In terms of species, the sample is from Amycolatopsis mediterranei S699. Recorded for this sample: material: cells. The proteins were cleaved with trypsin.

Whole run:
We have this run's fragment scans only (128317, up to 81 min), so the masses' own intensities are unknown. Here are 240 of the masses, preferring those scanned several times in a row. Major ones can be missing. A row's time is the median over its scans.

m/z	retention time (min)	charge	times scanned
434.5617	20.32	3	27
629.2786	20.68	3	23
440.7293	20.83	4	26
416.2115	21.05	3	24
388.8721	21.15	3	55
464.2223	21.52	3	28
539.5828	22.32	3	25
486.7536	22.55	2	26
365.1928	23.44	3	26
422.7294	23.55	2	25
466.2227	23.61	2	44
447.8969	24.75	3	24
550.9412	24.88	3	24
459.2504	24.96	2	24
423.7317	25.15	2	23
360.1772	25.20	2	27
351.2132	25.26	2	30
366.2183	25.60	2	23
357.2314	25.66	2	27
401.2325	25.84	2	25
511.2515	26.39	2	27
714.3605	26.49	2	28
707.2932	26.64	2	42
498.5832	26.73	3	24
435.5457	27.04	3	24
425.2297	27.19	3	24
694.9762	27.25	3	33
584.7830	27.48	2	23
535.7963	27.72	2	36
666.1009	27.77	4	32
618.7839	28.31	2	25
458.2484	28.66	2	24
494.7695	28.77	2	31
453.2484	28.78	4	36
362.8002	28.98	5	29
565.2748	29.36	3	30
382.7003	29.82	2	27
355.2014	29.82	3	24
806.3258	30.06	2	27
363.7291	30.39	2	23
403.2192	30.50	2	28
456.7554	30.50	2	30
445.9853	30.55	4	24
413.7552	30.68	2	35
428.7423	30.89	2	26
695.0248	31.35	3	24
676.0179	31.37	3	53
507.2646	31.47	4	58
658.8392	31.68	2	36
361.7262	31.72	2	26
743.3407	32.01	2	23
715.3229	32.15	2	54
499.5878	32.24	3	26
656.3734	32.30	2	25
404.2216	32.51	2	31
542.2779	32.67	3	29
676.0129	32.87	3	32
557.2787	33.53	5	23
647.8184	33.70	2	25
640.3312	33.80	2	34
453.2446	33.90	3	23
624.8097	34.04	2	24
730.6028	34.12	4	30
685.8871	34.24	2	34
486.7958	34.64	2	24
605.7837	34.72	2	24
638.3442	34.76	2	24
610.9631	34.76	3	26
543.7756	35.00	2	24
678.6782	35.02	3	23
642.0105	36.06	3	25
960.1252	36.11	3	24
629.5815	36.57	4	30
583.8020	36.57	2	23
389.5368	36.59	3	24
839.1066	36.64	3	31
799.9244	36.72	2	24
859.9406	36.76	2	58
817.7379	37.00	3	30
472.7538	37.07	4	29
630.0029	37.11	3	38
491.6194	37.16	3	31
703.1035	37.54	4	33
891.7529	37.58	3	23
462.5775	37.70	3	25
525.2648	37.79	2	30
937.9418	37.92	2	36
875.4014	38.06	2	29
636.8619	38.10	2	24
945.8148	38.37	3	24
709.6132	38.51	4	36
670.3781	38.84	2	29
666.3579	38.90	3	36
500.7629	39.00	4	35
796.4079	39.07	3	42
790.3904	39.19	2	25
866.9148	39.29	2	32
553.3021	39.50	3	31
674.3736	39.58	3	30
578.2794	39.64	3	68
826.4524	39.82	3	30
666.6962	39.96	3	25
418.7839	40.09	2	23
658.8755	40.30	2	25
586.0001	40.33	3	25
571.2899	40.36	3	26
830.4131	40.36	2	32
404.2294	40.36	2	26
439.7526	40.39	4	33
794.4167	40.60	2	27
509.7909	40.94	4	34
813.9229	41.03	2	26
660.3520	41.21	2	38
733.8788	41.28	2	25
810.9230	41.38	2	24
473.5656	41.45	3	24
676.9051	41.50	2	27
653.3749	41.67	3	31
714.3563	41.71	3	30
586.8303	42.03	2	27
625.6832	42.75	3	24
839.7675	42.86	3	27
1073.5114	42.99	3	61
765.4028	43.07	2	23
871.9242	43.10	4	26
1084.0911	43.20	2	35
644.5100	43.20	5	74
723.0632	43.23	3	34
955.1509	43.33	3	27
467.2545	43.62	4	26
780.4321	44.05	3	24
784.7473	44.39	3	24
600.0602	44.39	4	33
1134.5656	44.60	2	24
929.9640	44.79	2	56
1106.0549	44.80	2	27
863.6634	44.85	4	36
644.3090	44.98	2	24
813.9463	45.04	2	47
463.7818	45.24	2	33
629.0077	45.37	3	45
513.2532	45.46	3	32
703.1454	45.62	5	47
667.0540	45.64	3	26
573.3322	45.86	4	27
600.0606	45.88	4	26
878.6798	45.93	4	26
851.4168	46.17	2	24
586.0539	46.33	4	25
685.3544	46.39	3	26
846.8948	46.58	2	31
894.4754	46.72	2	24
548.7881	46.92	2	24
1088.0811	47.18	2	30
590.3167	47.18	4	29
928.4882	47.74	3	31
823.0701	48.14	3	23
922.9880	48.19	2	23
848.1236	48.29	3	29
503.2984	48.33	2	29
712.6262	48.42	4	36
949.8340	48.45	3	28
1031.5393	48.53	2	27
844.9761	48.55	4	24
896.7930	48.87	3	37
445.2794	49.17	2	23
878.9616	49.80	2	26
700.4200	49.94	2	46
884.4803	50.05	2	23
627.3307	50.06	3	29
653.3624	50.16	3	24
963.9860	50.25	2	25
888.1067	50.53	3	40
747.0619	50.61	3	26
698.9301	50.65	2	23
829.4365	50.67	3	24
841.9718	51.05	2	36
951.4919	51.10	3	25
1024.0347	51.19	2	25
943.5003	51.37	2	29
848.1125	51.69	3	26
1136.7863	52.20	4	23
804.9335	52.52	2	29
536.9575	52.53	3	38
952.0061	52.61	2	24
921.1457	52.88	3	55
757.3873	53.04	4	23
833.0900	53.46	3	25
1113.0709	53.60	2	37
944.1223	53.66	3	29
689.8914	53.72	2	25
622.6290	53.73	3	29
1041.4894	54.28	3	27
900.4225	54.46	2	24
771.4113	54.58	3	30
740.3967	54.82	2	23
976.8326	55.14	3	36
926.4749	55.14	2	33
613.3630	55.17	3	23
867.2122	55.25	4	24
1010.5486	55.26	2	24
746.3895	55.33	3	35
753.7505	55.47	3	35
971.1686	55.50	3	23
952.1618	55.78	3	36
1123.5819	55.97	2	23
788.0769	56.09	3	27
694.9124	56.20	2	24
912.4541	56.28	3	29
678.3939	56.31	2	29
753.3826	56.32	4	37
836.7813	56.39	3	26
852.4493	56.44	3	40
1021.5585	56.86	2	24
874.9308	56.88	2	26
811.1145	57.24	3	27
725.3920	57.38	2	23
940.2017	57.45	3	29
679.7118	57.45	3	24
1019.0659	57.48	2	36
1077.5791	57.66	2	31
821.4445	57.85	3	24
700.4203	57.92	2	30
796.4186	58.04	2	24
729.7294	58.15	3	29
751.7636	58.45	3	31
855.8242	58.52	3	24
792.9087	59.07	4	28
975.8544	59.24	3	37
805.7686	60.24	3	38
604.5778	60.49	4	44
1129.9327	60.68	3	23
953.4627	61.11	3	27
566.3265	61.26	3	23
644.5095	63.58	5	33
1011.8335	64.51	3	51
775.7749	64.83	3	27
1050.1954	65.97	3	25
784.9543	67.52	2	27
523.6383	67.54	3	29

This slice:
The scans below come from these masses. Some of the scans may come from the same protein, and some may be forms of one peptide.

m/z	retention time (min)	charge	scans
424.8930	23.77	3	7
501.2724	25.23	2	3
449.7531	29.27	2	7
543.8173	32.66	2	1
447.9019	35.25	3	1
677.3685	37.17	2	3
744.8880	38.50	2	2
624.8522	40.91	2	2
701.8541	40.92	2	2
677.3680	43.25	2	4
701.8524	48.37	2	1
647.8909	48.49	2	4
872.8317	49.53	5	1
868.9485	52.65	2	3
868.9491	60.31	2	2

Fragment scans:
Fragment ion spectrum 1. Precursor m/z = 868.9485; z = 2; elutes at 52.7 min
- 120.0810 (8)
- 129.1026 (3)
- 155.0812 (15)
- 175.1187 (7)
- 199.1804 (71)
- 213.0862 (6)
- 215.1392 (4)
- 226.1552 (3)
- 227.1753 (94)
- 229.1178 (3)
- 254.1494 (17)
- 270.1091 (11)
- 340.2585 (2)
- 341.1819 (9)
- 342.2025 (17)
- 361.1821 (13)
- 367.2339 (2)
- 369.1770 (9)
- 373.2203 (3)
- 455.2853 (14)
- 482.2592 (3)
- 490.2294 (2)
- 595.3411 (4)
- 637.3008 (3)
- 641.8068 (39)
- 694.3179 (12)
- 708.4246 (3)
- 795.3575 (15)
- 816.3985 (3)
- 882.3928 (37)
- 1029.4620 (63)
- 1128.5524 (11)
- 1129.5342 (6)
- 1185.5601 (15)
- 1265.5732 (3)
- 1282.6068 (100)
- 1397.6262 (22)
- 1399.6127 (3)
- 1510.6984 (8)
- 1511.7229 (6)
Interpretation: ILIDPGVFSTGFEGER
Estimated confidence: 99%
Also possible: -
From: Beta-lactamase-like protein (RAM_46450, A0A9R0P7S2)
Peak assignments: 1282.6068: y12+; 227.1753: b2+; 199.1804: a2+; 1029.4620: y9+; 641.8068: y12++; 882.3928: y8+; 1397.6262: y13+; 254.1494: int PGV; 342.2025: int LID; 155.0812: int PG; 1185.5601: y11+; 795.3575: y7+; 455.2853: b4+; 361.1821: y3+; 694.3179: y6+; 270.1091: int DPG; 369.1770: int DPGV; 1510.6984: y14+; 120.0810: imm F; 175.1187: y1+; 213.0862: int DP; 229.1178: int ID; 1265.5732: y12-NH3+; 637.3008: y5+; 708.4246: b7+; 490.2294: y4+; 340.2585: b3+

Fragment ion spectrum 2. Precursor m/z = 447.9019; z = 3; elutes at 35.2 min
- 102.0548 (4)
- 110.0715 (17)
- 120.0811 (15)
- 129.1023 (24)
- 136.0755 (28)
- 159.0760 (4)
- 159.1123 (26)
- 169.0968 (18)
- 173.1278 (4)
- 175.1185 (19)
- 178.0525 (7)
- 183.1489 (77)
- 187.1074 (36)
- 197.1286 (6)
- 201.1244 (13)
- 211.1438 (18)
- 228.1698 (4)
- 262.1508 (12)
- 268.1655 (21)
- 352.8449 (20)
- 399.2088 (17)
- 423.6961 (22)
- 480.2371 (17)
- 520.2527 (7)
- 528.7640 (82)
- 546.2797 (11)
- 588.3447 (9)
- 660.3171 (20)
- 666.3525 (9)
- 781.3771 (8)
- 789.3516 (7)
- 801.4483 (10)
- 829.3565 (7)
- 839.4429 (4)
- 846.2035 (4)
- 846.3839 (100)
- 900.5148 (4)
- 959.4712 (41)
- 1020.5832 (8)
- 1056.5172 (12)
Interpretation: VSVPLGENFHSR
Estimated confidence: 99%
Also possible: -
From: Threonine dehydrogenase and related Zn-dependent dehydrogenase (RAM_42890, A0A9R0P6B6)
Peak assignments: 846.3839: y7+; 528.7640: y9++; 183.1489: int PL-CO; 959.4712: y8+; 187.1074: b2+; 159.1123: a2+; 423.6961: y7++; 268.1655: b3-H2O+; 352.8449: y9+++; 660.3171: y5+; 175.1185: y1+; 169.0968: b2-H2O+; 211.1438: int PL; 480.2371: y8++; 110.0715: imm H; 399.2088: y3+; 120.0811: imm F; 1056.5172: y9+; 262.1508: y2+; 546.2797: y4+; 520.2527: y9-NH3++; 829.3565: y7-NH3+; 197.1286: int VP; 102.0548: imm E

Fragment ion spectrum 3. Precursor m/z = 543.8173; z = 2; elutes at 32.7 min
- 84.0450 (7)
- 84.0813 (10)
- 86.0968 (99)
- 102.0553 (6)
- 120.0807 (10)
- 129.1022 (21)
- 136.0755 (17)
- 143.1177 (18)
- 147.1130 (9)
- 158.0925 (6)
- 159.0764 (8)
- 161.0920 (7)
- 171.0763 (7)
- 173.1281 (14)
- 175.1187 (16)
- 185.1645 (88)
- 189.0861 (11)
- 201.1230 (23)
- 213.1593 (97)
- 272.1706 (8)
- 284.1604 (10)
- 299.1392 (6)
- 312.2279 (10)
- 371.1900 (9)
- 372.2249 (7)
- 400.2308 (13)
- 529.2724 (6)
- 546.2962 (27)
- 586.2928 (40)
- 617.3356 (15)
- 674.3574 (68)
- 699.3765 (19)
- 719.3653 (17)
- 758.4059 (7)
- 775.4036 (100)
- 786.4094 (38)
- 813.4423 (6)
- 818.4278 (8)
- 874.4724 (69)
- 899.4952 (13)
Interpretation: VLVTGAGSGIGR
Estimated confidence: 45%
Also possible: VIVTGAGSGIGR (confidence 45%)
The I/L forms fit the peaks equally well.
From: Short-chain dehydrogenase (RAM_22085, A0A9R0NYA2)
Peak assignments under the best match: 775.4036: y9+; 86.0968: imm L/I; 213.1593: b2+; 185.1645: a2+; 874.4724: y10+; 674.3574: y8+; 546.2962: y6+; 201.1230: int VT; 175.1187: y1+; 617.3356: y7+; 173.1281: int VT-CO; 312.2279: b3+; 159.0764: int TG; 529.2724: y6-NH3+; 158.0925: y1-NH3+
Probably mixed in: STLSLGEGAPR (2+), giving 189.0861: b2+; 272.1706: y2+; 400.2308: y4+; 586.2928: y6+; 699.3765: y7+; 786.4094: y8+; 899.4952: y9+

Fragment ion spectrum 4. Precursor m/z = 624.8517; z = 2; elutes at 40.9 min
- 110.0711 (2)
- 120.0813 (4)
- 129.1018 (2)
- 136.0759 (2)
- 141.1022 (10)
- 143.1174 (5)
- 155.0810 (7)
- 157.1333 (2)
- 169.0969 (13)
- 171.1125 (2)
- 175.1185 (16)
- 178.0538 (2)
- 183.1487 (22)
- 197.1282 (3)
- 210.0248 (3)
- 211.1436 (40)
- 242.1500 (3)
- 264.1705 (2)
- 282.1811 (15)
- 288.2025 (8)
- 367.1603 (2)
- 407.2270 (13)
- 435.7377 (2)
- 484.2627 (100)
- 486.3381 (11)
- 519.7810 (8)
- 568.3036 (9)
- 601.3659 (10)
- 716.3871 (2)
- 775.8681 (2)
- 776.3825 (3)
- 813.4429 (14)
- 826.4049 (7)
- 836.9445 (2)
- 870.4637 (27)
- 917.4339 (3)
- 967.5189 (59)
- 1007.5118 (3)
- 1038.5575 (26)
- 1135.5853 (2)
Interpretation: LPAPGPDDVLVR
Estimated confidence: 98%
Also possible: -
From: Threonine dehydrogenase and related Zn-dependent dehydrogenase (RAM_42890, A0A9R0P6B6)
Peak assignments: 484.2627: y9++; 967.5189: y9+; 211.1436: b2+; 870.4637: y8+; 1038.5575: y10+; 183.1487: a2+; 175.1185: y1+; 282.1811: b3+; 813.4429: y7+; 169.0969: int PA; 407.2270: y7++; 486.3381: y4+; 141.1022: int PA-CO; 601.3659: y5+; 568.3036: y11++; 519.7810: y10++; 155.0810: int PG; 435.7377: y8++; 367.1603: int PGPD; 264.1705: b3-H2O+; 716.3871: y6+

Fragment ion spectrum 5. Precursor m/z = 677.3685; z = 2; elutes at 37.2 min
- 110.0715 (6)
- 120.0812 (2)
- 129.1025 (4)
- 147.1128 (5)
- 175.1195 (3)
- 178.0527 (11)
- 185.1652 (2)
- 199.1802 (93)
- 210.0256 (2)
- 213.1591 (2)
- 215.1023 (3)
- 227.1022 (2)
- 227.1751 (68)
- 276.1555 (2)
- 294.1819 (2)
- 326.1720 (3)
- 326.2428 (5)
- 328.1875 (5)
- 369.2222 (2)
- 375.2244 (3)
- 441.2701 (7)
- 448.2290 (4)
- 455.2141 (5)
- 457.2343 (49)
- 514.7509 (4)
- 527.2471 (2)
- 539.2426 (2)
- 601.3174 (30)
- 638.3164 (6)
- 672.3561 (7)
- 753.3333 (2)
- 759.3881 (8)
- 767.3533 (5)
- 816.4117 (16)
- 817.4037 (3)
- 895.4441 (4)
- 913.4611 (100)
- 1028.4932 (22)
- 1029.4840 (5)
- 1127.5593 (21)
Interpretation: LIVDPGSAPEVEK
Estimated confidence: 99%
Also possible: -
From: Beta-lactamase-like protein (RAM_46450, A0A9R0P7S2)
Peak assignments: 913.4611: y9+; 199.1802: a2+; 227.1751: b2+; 457.2343: y9++; 601.3174: y5+; 1028.4932: y10+; 1127.5593: y11+; 816.4117: y8+; 759.3881: y7+; 672.3561: y6+; 441.2701: b4+; 328.1875: int IVD; 147.1128: y1+; 455.2141: int PEVE; 326.2428: b3+; 129.1025: y1-H2O+; 514.7509: y10++; 448.2290: y9-H2O++; 895.4441: y9-H2O+; 375.2244: y3+; 215.1023: int VD; 326.1720: int PEV; 227.1022: int PE; 539.2426: int PGSAPE; 213.1591: int IV; 185.1652: int IV-CO; 276.1555: y2+

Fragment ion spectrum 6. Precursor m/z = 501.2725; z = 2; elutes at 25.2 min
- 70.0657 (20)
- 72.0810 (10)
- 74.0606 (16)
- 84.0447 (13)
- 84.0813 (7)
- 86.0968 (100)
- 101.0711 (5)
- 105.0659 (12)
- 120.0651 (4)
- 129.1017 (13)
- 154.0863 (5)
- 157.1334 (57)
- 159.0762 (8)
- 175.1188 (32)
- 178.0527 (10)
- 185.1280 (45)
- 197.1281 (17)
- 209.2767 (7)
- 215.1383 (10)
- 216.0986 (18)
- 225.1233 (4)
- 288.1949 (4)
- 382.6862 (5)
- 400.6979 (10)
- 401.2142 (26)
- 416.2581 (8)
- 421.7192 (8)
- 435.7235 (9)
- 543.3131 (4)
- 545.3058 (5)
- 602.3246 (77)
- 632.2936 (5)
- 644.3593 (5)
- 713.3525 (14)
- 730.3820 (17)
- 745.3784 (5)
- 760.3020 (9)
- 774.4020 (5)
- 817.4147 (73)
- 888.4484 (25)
Interpretation: LASQGEQLR
Estimated confidence: 99%
Also possible: -
From: asparagine synthase (glutamine-hydrolyzing) (RAM_09595, A0A9R0U788)
Peak assignments: 86.0968: imm L/I; 602.3246: y5+; 817.4147: y7+; 157.1334: a2+; 185.1280: b2+; 175.1188: y1+; 888.4484: y8+; 216.0986: int SQ; 730.3820: y6+; 713.3525: y6-NH3+; 84.0447: imm E-H2O; 400.6979: y7-NH3++; 435.7235: y8-H2O++; 159.0762: int AS; 416.2581: y3+; 101.0711: imm Q; 545.3058: y4+

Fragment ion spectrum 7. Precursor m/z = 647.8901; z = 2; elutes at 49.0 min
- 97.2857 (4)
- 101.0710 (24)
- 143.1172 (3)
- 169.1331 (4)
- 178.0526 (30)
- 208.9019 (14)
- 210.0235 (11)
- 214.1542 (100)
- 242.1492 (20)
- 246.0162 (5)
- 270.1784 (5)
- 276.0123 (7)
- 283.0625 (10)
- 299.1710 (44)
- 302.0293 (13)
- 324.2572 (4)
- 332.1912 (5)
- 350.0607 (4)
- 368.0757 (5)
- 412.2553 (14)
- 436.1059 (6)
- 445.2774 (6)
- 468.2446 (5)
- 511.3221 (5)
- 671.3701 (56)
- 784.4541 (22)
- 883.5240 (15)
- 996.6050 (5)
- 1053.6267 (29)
Interpretation: unassigned

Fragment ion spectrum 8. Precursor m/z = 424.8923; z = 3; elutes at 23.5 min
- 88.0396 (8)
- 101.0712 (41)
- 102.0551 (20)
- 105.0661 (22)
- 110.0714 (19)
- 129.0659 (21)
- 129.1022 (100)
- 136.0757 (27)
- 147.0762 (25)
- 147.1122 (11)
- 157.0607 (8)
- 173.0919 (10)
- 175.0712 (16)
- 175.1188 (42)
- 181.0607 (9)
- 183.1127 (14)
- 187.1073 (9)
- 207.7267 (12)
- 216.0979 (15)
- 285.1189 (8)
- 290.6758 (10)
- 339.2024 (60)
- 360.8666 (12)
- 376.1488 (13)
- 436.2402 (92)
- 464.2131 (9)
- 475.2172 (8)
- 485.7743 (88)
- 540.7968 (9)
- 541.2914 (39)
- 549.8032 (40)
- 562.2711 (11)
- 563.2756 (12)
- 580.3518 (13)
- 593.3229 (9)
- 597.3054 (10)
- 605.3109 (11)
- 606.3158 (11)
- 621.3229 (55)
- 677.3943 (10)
Interpretation: SSQVGTVARPDR
Estimated confidence: 90%
Also possible: -
From: Threonine dehydrogenase and related Zn-dependent dehydrogenase (RAM_42890, A0A9R0P6B6)
Peak assignments: 436.2402: y8++; 485.7743: y9++; 175.1188: y1+; 101.0712: imm Q; 549.8032: y10++; 541.2914: y10-NH3++; 147.0762: a2+; 175.0712: b2+; 216.0979: int SQ; 597.3054: y5-NH3+; 593.3229: y11++; 540.7968: y10-H2O++; 285.1189: b3-H2O+; 157.0607: b2-H2O+; 88.0396: imm D

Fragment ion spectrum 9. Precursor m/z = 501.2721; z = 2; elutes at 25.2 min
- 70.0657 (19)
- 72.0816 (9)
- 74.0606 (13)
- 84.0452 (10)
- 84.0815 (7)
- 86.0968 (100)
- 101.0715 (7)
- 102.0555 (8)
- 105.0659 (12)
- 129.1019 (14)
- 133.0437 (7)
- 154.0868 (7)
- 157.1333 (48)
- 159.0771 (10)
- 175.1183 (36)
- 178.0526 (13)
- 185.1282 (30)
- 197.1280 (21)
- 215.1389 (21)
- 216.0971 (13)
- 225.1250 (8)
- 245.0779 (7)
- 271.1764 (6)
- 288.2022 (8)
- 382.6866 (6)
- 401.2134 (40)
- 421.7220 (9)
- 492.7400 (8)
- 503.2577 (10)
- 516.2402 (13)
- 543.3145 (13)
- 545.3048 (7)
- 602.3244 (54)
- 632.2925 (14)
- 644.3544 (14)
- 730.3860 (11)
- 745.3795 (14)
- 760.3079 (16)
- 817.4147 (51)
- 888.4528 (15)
The same precursor as scan 6 and at about the same time. The peaks in common include that scan's b2+, y1+, y4+, y5+, y6+, y7+ and y8+.
Interpretation: LASQGEQLR
Estimated confidence: 99%
Also possible: -
From: asparagine synthase (glutamine-hydrolyzing) (RAM_09595, A0A9R0U788)
Peak assignments: 86.0968: imm L/I; 602.3244: y5+; 817.4147: y7+; 157.1333: a2+; 175.1183: y1+; 185.1282: b2+; 888.4528: y8+; 216.0971: int SQ; 730.3860: y6+; 84.0452: imm E-H2O; 159.0771: int AS; 102.0555: imm E; 288.2022: y2+; 545.3048: y4+; 101.0715: imm Q; 271.1764: y2-NH3+

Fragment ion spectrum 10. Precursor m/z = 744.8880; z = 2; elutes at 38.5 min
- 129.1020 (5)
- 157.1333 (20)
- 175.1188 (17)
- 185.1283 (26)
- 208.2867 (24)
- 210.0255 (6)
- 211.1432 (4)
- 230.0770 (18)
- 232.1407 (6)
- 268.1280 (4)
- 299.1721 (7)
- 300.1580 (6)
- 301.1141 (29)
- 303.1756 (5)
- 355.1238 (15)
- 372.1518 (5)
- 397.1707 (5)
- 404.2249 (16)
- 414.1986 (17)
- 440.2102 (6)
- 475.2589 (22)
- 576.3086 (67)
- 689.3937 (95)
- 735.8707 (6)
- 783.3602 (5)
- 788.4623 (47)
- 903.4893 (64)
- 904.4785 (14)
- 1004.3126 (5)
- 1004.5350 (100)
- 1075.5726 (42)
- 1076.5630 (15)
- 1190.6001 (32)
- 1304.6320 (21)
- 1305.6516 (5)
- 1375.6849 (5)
Interpretation: LANDATDVITATAGR
Estimated confidence: 99%
Also possible: -
From: inositol-phosphate phosphatase (RAM_02630, A0A9R0NQZ4)
Peak assignments: 1004.5350: y10+; 689.3937: y7+; 576.3086: y6+; 903.4893: y9+; 788.4623: y8+; 1075.5726: y11+; 1190.6001: y12+; 301.1141: int AND; 185.1283: b2+; 475.2589: y5+; 1304.6320: y13+; 157.1333: a2+; 230.0770: int ND; 175.1188: y1+; 414.1986: b4+; 404.2249: y4+; 299.1721: b3+; 232.1407: y2+; 303.1756: y3+; 372.1518: int ANDA; 397.1707: b4-NH3+; 1375.6849: y14+

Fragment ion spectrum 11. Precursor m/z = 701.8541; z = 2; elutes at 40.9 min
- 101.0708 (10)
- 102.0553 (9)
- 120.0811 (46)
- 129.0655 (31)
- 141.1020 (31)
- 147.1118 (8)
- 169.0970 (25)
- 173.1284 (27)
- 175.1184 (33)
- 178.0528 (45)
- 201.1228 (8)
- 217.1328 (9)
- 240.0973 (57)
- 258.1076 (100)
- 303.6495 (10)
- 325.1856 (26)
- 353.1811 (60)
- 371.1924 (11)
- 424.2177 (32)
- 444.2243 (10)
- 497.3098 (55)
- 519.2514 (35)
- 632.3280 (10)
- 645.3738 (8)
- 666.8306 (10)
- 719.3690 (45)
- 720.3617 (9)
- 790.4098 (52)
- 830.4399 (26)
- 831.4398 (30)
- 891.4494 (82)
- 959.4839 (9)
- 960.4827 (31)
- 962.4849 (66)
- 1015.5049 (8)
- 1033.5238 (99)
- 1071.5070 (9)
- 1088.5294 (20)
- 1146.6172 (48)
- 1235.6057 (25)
Interpretation: APFQEGEFPGPVK
Estimated confidence: 90%
Also possible: -
From: Threonine dehydrogenase and related Zn-dependent dehydrogenase (RAM_42890, A0A9R0P6B6)
Peak assignments: 497.3098: y5+; 120.0811: imm F; 141.1020: a2+; 830.4399: y8+; 169.0970: b2+; 444.2243: b4+; 101.0708: imm Q; 102.0553: imm E; 959.4839: y9+; 147.1118: y1+
Probably mixed in: EQIAATASISAADR (2+), giving 175.1184: y1+; 258.1076: b2+; 371.1924: b3+; 519.2514: y5+; 719.3690: y7+; 790.4098: y8+; 891.4494: y9+; 962.4849: y10+; 1033.5238: y11+; 1146.6172: y12+

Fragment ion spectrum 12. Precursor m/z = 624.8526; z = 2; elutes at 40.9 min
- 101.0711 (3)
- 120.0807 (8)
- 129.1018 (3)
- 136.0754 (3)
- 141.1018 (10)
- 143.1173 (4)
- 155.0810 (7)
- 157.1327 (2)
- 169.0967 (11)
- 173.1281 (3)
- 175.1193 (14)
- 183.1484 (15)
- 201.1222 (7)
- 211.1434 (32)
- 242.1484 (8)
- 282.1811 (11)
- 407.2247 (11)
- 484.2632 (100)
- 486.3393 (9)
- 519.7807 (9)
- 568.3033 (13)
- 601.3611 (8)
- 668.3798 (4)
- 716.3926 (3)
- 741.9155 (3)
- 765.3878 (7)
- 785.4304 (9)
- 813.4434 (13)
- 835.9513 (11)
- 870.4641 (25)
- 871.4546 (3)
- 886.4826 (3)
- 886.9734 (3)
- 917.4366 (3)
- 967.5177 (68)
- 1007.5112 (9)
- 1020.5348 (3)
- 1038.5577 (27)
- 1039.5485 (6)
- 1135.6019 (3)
The same precursor as scan 4 and at about the same time. Shared peaks include that scan's y7+, y7++, y8+, y9+, y9++, y10+, y10++ and y11++.
Interpretation: LPAPGPDDVLVR
Estimated confidence: 99%
Also possible: -
From: Threonine dehydrogenase and related Zn-dependent dehydrogenase (RAM_42890, A0A9R0P6B6)
Peak assignments: 484.2632: y9++; 967.5177: y9+; 211.1434: b2+; 1038.5577: y10+; 870.4641: y8+; 183.1484: a2+; 175.1193: y1+; 813.4434: y7+; 568.3033: y11++; 169.0967: int PA; 282.1811: b3+; 407.2247: y7++; 141.1018: int PA-CO; 519.7807: y10++; 486.3393: y4+; 601.3611: y5+; 155.0810: int PG; 716.3926: y6+; 1135.6019: y11+; 1020.5348: y10-H2O+

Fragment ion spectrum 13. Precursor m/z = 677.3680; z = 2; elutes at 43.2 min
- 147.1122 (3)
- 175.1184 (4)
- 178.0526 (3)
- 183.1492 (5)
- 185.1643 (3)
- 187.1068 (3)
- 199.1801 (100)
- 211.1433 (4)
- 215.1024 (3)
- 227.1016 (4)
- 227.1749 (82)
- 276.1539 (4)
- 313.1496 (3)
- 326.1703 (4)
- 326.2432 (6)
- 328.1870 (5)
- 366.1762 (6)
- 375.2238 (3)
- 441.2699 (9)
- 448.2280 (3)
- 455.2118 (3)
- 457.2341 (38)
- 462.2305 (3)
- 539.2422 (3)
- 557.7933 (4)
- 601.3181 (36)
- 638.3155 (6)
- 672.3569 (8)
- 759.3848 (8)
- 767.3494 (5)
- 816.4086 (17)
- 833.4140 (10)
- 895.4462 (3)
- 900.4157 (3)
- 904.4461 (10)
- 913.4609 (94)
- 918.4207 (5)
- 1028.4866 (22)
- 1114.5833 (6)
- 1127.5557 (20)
Same precursor as scan 5, but 6 min later. Recurring here: that scan's y5+, y6+, y7+, y8+, y9+, y9++, y10+ and y11+.
Interpretation: LIVDPGSAPEVEK
Estimated confidence: 99%
Also possible: -
From: Beta-lactamase-like protein (RAM_46450, A0A9R0P7S2)
Peak assignments: 199.1801: a2+; 913.4609: y9+; 227.1749: b2+; 457.2341: y9++; 601.3181: y5+; 1028.4866: y10+; 1127.5557: y11+; 816.4086: y8+; 441.2699: b4+; 759.3848: y7+; 672.3569: y6+; 326.2432: b3+; 328.1870: int IVD; 326.1703: int PEV; 227.1016: int PE; 276.1539: y2+; 448.2280: y9-H2O++; 147.1122: y1+; 375.2238: y3+; 455.2118: int PEVE; 895.4462: y9-H2O+; 313.1496: int PGSA; 215.1024: int VD; 539.2422: int PGSAPE; 187.1068: int VD-CO
Probably mixed in: EHVPEPGTAPLAGNSIATDR (3+), giving 175.1184: y1+; 366.1762: b3+; 462.2305: y4+; 833.4140: y8+; 904.4461: y9+; 1114.5833: y11+

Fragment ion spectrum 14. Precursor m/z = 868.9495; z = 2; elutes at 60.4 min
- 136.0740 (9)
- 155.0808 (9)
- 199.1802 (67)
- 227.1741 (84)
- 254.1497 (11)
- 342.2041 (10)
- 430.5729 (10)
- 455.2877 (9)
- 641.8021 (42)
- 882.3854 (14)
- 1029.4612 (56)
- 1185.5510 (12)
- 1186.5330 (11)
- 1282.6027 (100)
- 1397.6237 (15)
Same precursor as scan 1, but 8 min later. Recurring here: scan 1's b2+, b4+, y8+, y9+, y11+, y12+, y12++ and y13+.
Interpretation: ILIDPGVFSTGFEGER
Estimated confidence: 90%
Also possible: -
From: Beta-lactamase-like protein (RAM_46450, A0A9R0P7S2)
Peak assignments: 1282.6027: y12+; 227.1741: b2+; 199.1802: a2+; 1029.4612: y9+; 641.8021: y12++; 1397.6237: y13+; 882.3854: y8+; 1185.5510: y11+; 254.1497: int PGV; 155.0808: int PG; 455.2877: b4+

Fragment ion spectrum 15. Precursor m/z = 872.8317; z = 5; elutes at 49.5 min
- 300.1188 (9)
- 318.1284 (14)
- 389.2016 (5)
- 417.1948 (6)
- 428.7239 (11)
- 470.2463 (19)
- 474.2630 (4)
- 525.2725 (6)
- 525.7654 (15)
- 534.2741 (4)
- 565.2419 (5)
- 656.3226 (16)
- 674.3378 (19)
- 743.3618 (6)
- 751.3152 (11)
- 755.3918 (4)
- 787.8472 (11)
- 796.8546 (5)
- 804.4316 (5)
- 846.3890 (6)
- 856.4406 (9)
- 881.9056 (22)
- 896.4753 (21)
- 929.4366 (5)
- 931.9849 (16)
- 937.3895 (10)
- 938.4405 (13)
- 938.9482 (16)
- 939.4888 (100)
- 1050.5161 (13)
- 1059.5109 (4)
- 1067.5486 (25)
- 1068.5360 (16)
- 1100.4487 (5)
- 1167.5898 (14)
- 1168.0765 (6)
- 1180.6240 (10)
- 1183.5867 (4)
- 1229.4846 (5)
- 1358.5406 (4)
Interpretation: none found

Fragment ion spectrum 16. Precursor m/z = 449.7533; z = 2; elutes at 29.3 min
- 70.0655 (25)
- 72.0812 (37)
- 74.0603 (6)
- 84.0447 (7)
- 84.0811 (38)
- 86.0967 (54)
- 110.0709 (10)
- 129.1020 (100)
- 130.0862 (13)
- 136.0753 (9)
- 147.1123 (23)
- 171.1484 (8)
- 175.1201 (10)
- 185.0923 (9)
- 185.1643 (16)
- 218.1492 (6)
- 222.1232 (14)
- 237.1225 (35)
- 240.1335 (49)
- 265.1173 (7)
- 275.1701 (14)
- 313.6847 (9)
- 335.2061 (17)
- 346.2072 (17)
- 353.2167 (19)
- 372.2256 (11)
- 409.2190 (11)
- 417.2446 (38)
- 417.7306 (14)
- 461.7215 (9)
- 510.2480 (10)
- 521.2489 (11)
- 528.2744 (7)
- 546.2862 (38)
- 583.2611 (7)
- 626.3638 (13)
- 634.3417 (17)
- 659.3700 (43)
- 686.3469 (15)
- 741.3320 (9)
Interpretation: VLEANPGAK
Estimated confidence: 99%
Also possible: -
From: Beta-lactamase-like protein (RAM_46450, A0A9R0P7S2)
Peak assignments: 129.1020: y1-H2O+; 86.0967: imm L/I; 84.0811: imm K-NH3; 72.0812: imm V; 70.0655: imm P; 147.1123: y1+; 185.1643: a2+; 686.3469: y7+; 275.1701: y3+; 130.0862: y1-NH3+; 372.2256: y4+; 84.0447: imm E-H2O; 218.1492: y2+

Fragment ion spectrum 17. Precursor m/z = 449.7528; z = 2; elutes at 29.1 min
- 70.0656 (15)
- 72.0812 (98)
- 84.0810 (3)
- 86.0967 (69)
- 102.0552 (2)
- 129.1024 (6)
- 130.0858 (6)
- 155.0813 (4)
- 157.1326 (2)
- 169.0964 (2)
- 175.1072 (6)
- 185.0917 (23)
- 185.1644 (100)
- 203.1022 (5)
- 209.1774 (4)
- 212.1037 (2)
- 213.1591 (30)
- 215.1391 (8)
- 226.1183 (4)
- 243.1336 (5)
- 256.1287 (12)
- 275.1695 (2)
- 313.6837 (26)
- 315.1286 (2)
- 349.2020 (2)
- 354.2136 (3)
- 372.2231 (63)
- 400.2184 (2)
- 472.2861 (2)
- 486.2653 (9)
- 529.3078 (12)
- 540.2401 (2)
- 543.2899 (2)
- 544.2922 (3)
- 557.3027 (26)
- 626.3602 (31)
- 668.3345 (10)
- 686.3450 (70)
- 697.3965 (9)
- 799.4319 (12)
The same precursor as scan 16 and at about the same time. Shared peaks include scan 16's y3+, y4+ and y7+.
Interpretation: VLEANPGAK
Estimated confidence: 99%
Also possible: -
From: Beta-lactamase-like protein (RAM_46450, A0A9R0P7S2)
Peak assignments: 185.1644: a2+; 72.0812: imm V; 686.3450: y7+; 86.0967: imm L/I; 372.2231: y4+; 213.1591: b2+; 557.3027: y6+; 70.0656: imm P; 799.4319: y8+; 668.3345: y7-H2O+; 486.2653: y5+; 215.1391: int LE-CO; 130.0858: y1-NH3+; 129.1024: y1-H2O+; 243.1336: int LE; 226.1183: int PGA; 155.0813: int PG; 354.2136: y4-H2O+; 84.0810: imm K-NH3; 275.1695: y3+; 315.1286: int EAN; 102.0552: imm E; 212.1037: int NP; 400.2184: y8++
Probably mixed in: TTAPGVTPR (2+), giving 203.1022: b2+; 472.2861: y4+; 529.3078: y5+; 626.3602: y6+; 697.3965: y7+

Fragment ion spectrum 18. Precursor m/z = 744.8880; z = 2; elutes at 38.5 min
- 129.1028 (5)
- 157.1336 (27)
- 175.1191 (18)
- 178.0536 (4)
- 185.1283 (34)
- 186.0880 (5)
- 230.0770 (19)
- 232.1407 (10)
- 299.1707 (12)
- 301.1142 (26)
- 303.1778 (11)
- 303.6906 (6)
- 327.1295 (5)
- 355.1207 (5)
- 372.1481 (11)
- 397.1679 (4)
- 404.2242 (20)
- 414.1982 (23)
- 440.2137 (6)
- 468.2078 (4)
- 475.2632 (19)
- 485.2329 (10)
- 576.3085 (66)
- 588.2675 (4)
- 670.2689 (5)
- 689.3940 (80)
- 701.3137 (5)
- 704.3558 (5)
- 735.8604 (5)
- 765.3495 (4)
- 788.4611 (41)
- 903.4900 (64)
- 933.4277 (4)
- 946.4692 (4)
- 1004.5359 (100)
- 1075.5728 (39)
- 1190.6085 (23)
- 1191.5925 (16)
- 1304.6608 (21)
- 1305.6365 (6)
Same precursor as scan 10 and at about the same time. Recurring here: that scan's y5+, y6+, y7+, y8+, y9+, y10+, y11+ and y12+.
Interpretation: LANDATDVITATAGR
Estimated confidence: 99%
Also possible: -
From: inositol-phosphate phosphatase (RAM_02630, A0A9R0NQZ4)
Peak assignments: 1004.5359: y10+; 689.3940: y7+; 576.3085: y6+; 903.4900: y9+; 788.4611: y8+; 1075.5728: y11+; 185.1283: b2+; 157.1336: a2+; 301.1142: int AND; 414.1982: b4+; 1190.6085: y12+; 404.2242: y4+; 475.2632: y5+; 230.0770: int ND; 175.1191: y1+; 299.1707: b3+; 303.1778: y3+; 372.1481: int ANDA; 485.2329: b5+; 232.1407: y2+; 186.0880: int AN; 701.3137: b7+; 468.2078: b5-NH3+; 397.1679: b4-NH3+

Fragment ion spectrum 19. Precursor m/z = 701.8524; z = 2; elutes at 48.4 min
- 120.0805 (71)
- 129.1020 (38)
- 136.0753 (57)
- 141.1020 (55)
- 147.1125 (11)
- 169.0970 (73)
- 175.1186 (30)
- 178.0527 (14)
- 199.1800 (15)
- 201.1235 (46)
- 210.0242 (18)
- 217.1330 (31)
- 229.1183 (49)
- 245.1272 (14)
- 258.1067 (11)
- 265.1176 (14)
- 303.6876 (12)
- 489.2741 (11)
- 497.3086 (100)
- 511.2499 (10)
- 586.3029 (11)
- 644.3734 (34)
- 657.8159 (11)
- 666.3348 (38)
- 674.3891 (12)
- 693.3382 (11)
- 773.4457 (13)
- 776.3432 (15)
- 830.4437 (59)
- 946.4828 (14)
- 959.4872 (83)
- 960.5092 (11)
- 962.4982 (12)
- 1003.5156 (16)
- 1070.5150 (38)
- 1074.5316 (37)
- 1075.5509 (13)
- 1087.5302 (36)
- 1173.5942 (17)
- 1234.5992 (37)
Same precursor as scan 11, but 7 min later. The peaks in common include scan 11's b2+, y1+, y5+, y8+ and y9+.
Interpretation: APFQEGEFPGPVK
Estimated confidence: 99%
Also possible: -
From: Threonine dehydrogenase and related Zn-dependent dehydrogenase (RAM_42890, A0A9R0P6B6)
Peak assignments: 497.3086: y5+; 959.4872: y9+; 169.0970: b2+; 120.0805: imm F; 830.4437: y8+; 141.1020: a2+; 129.1020: y1-H2O+; 1070.5150: y10-NH3+; 666.3348: y12++; 1234.5992: y11+; 1087.5302: y10+; 644.3734: y6+; 217.1330: int PF-CO; 245.1272: int PF; 147.1125: y1+; 258.1067: int QE; 693.3382: prec-NH3++; 657.8159: y12-NH3++

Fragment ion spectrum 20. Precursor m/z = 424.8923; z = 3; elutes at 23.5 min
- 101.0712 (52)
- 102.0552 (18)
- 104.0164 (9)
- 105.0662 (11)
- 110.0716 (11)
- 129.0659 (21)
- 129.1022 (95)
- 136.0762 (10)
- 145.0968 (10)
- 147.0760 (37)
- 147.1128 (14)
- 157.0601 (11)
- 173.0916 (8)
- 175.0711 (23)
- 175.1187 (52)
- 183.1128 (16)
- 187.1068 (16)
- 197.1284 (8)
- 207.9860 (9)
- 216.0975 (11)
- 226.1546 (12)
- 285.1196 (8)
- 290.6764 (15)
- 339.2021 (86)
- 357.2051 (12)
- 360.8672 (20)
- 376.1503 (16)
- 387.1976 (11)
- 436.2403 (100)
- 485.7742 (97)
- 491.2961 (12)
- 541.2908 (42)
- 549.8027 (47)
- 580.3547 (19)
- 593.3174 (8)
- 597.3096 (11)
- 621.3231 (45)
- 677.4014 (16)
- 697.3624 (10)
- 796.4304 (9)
Same precursor as scan 8 and at about the same time. The peaks in common include scan 8's b2+, y1+, y8++, y9++, y10++ and y11++.
Interpretation: SSQVGTVARPDR
Estimated confidence: 99%
Also possible: -
From: Threonine dehydrogenase and related Zn-dependent dehydrogenase (RAM_42890, A0A9R0P6B6)
Peak assignments: 436.2403: y8++; 485.7742: y9++; 175.1187: y1+; 101.0712: imm Q; 549.8027: y10++; 541.2908: y10-NH3++; 147.0760: a2+; 175.0711: b2+; 357.2051: y6++; 597.3096: y5-NH3+; 157.0601: b2-H2O+; 216.0975: int SQ; 387.1976: y3+; 593.3174: y11++; 285.1196: b3-H2O+

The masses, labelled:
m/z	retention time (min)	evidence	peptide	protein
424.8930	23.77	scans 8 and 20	SSQVGTVARPDR	Threonine dehydrogenase and related Zn-dependent dehydrogenase (A0A9R0P6B6)
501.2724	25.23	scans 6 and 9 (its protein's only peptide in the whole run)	LASQGEQLR	asparagine synthase (glutamine-hydrolyzing) (A0A9R0U788) (rests on one peptide)
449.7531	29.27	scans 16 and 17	VLEANPGAK	Beta-lactamase-like protein (A0A9R0P7S2)
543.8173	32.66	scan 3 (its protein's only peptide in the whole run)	VLVTGAGSGIGR (I or L uncertain)	Short-chain dehydrogenase (A0A9R0NYA2) (rests on one peptide)
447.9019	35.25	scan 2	VSVPLGENFHSR	Threonine dehydrogenase and related Zn-dependent dehydrogenase (A0A9R0P6B6)
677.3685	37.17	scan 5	LIVDPGSAPEVEK	Beta-lactamase-like protein (A0A9R0P7S2)
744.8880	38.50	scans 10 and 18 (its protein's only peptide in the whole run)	LANDATDVITATAGR	inositol-phosphate phosphatase (A0A9R0NQZ4) (rests on one peptide)
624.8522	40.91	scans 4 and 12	LPAPGPDDVLVR	Threonine dehydrogenase and related Zn-dependent dehydrogenase (A0A9R0P6B6)
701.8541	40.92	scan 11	APFQEGEFPGPVK	Threonine dehydrogenase and related Zn-dependent dehydrogenase (A0A9R0P6B6)
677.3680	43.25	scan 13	LIVDPGSAPEVEK	Beta-lactamase-like protein (A0A9R0P7S2)
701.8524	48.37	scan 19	APFQEGEFPGPVK	Threonine dehydrogenase and related Zn-dependent dehydrogenase (A0A9R0P6B6)
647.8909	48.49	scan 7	unlabelled	-
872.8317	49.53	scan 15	unlabelled	-
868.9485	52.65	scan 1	ILIDPGVFSTGFEGER	Beta-lactamase-like protein (A0A9R0P7S2)
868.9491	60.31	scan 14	ILIDPGVFSTGFEGER	Beta-lactamase-like protein (A0A9R0P7S2)

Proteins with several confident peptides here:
- Scans 1, 5, 13, 14, 16 and 17: 3 peptides of Beta-lactamase-like protein (RAM_46450, A0A9R0P7S2). These scans cover residues 20-35 and 58-79 of its 211 residues.
- Scans 2, 4, 8, 11, 12, 19 and 20: 4 peptides of Threonine dehydrogenase and related Zn-dependent dehydrogenase (RAM_42890, A0A9R0P6B6). These scans cover residues 20-31, 60-72, 237-248 and 254-265 of its 320 residues.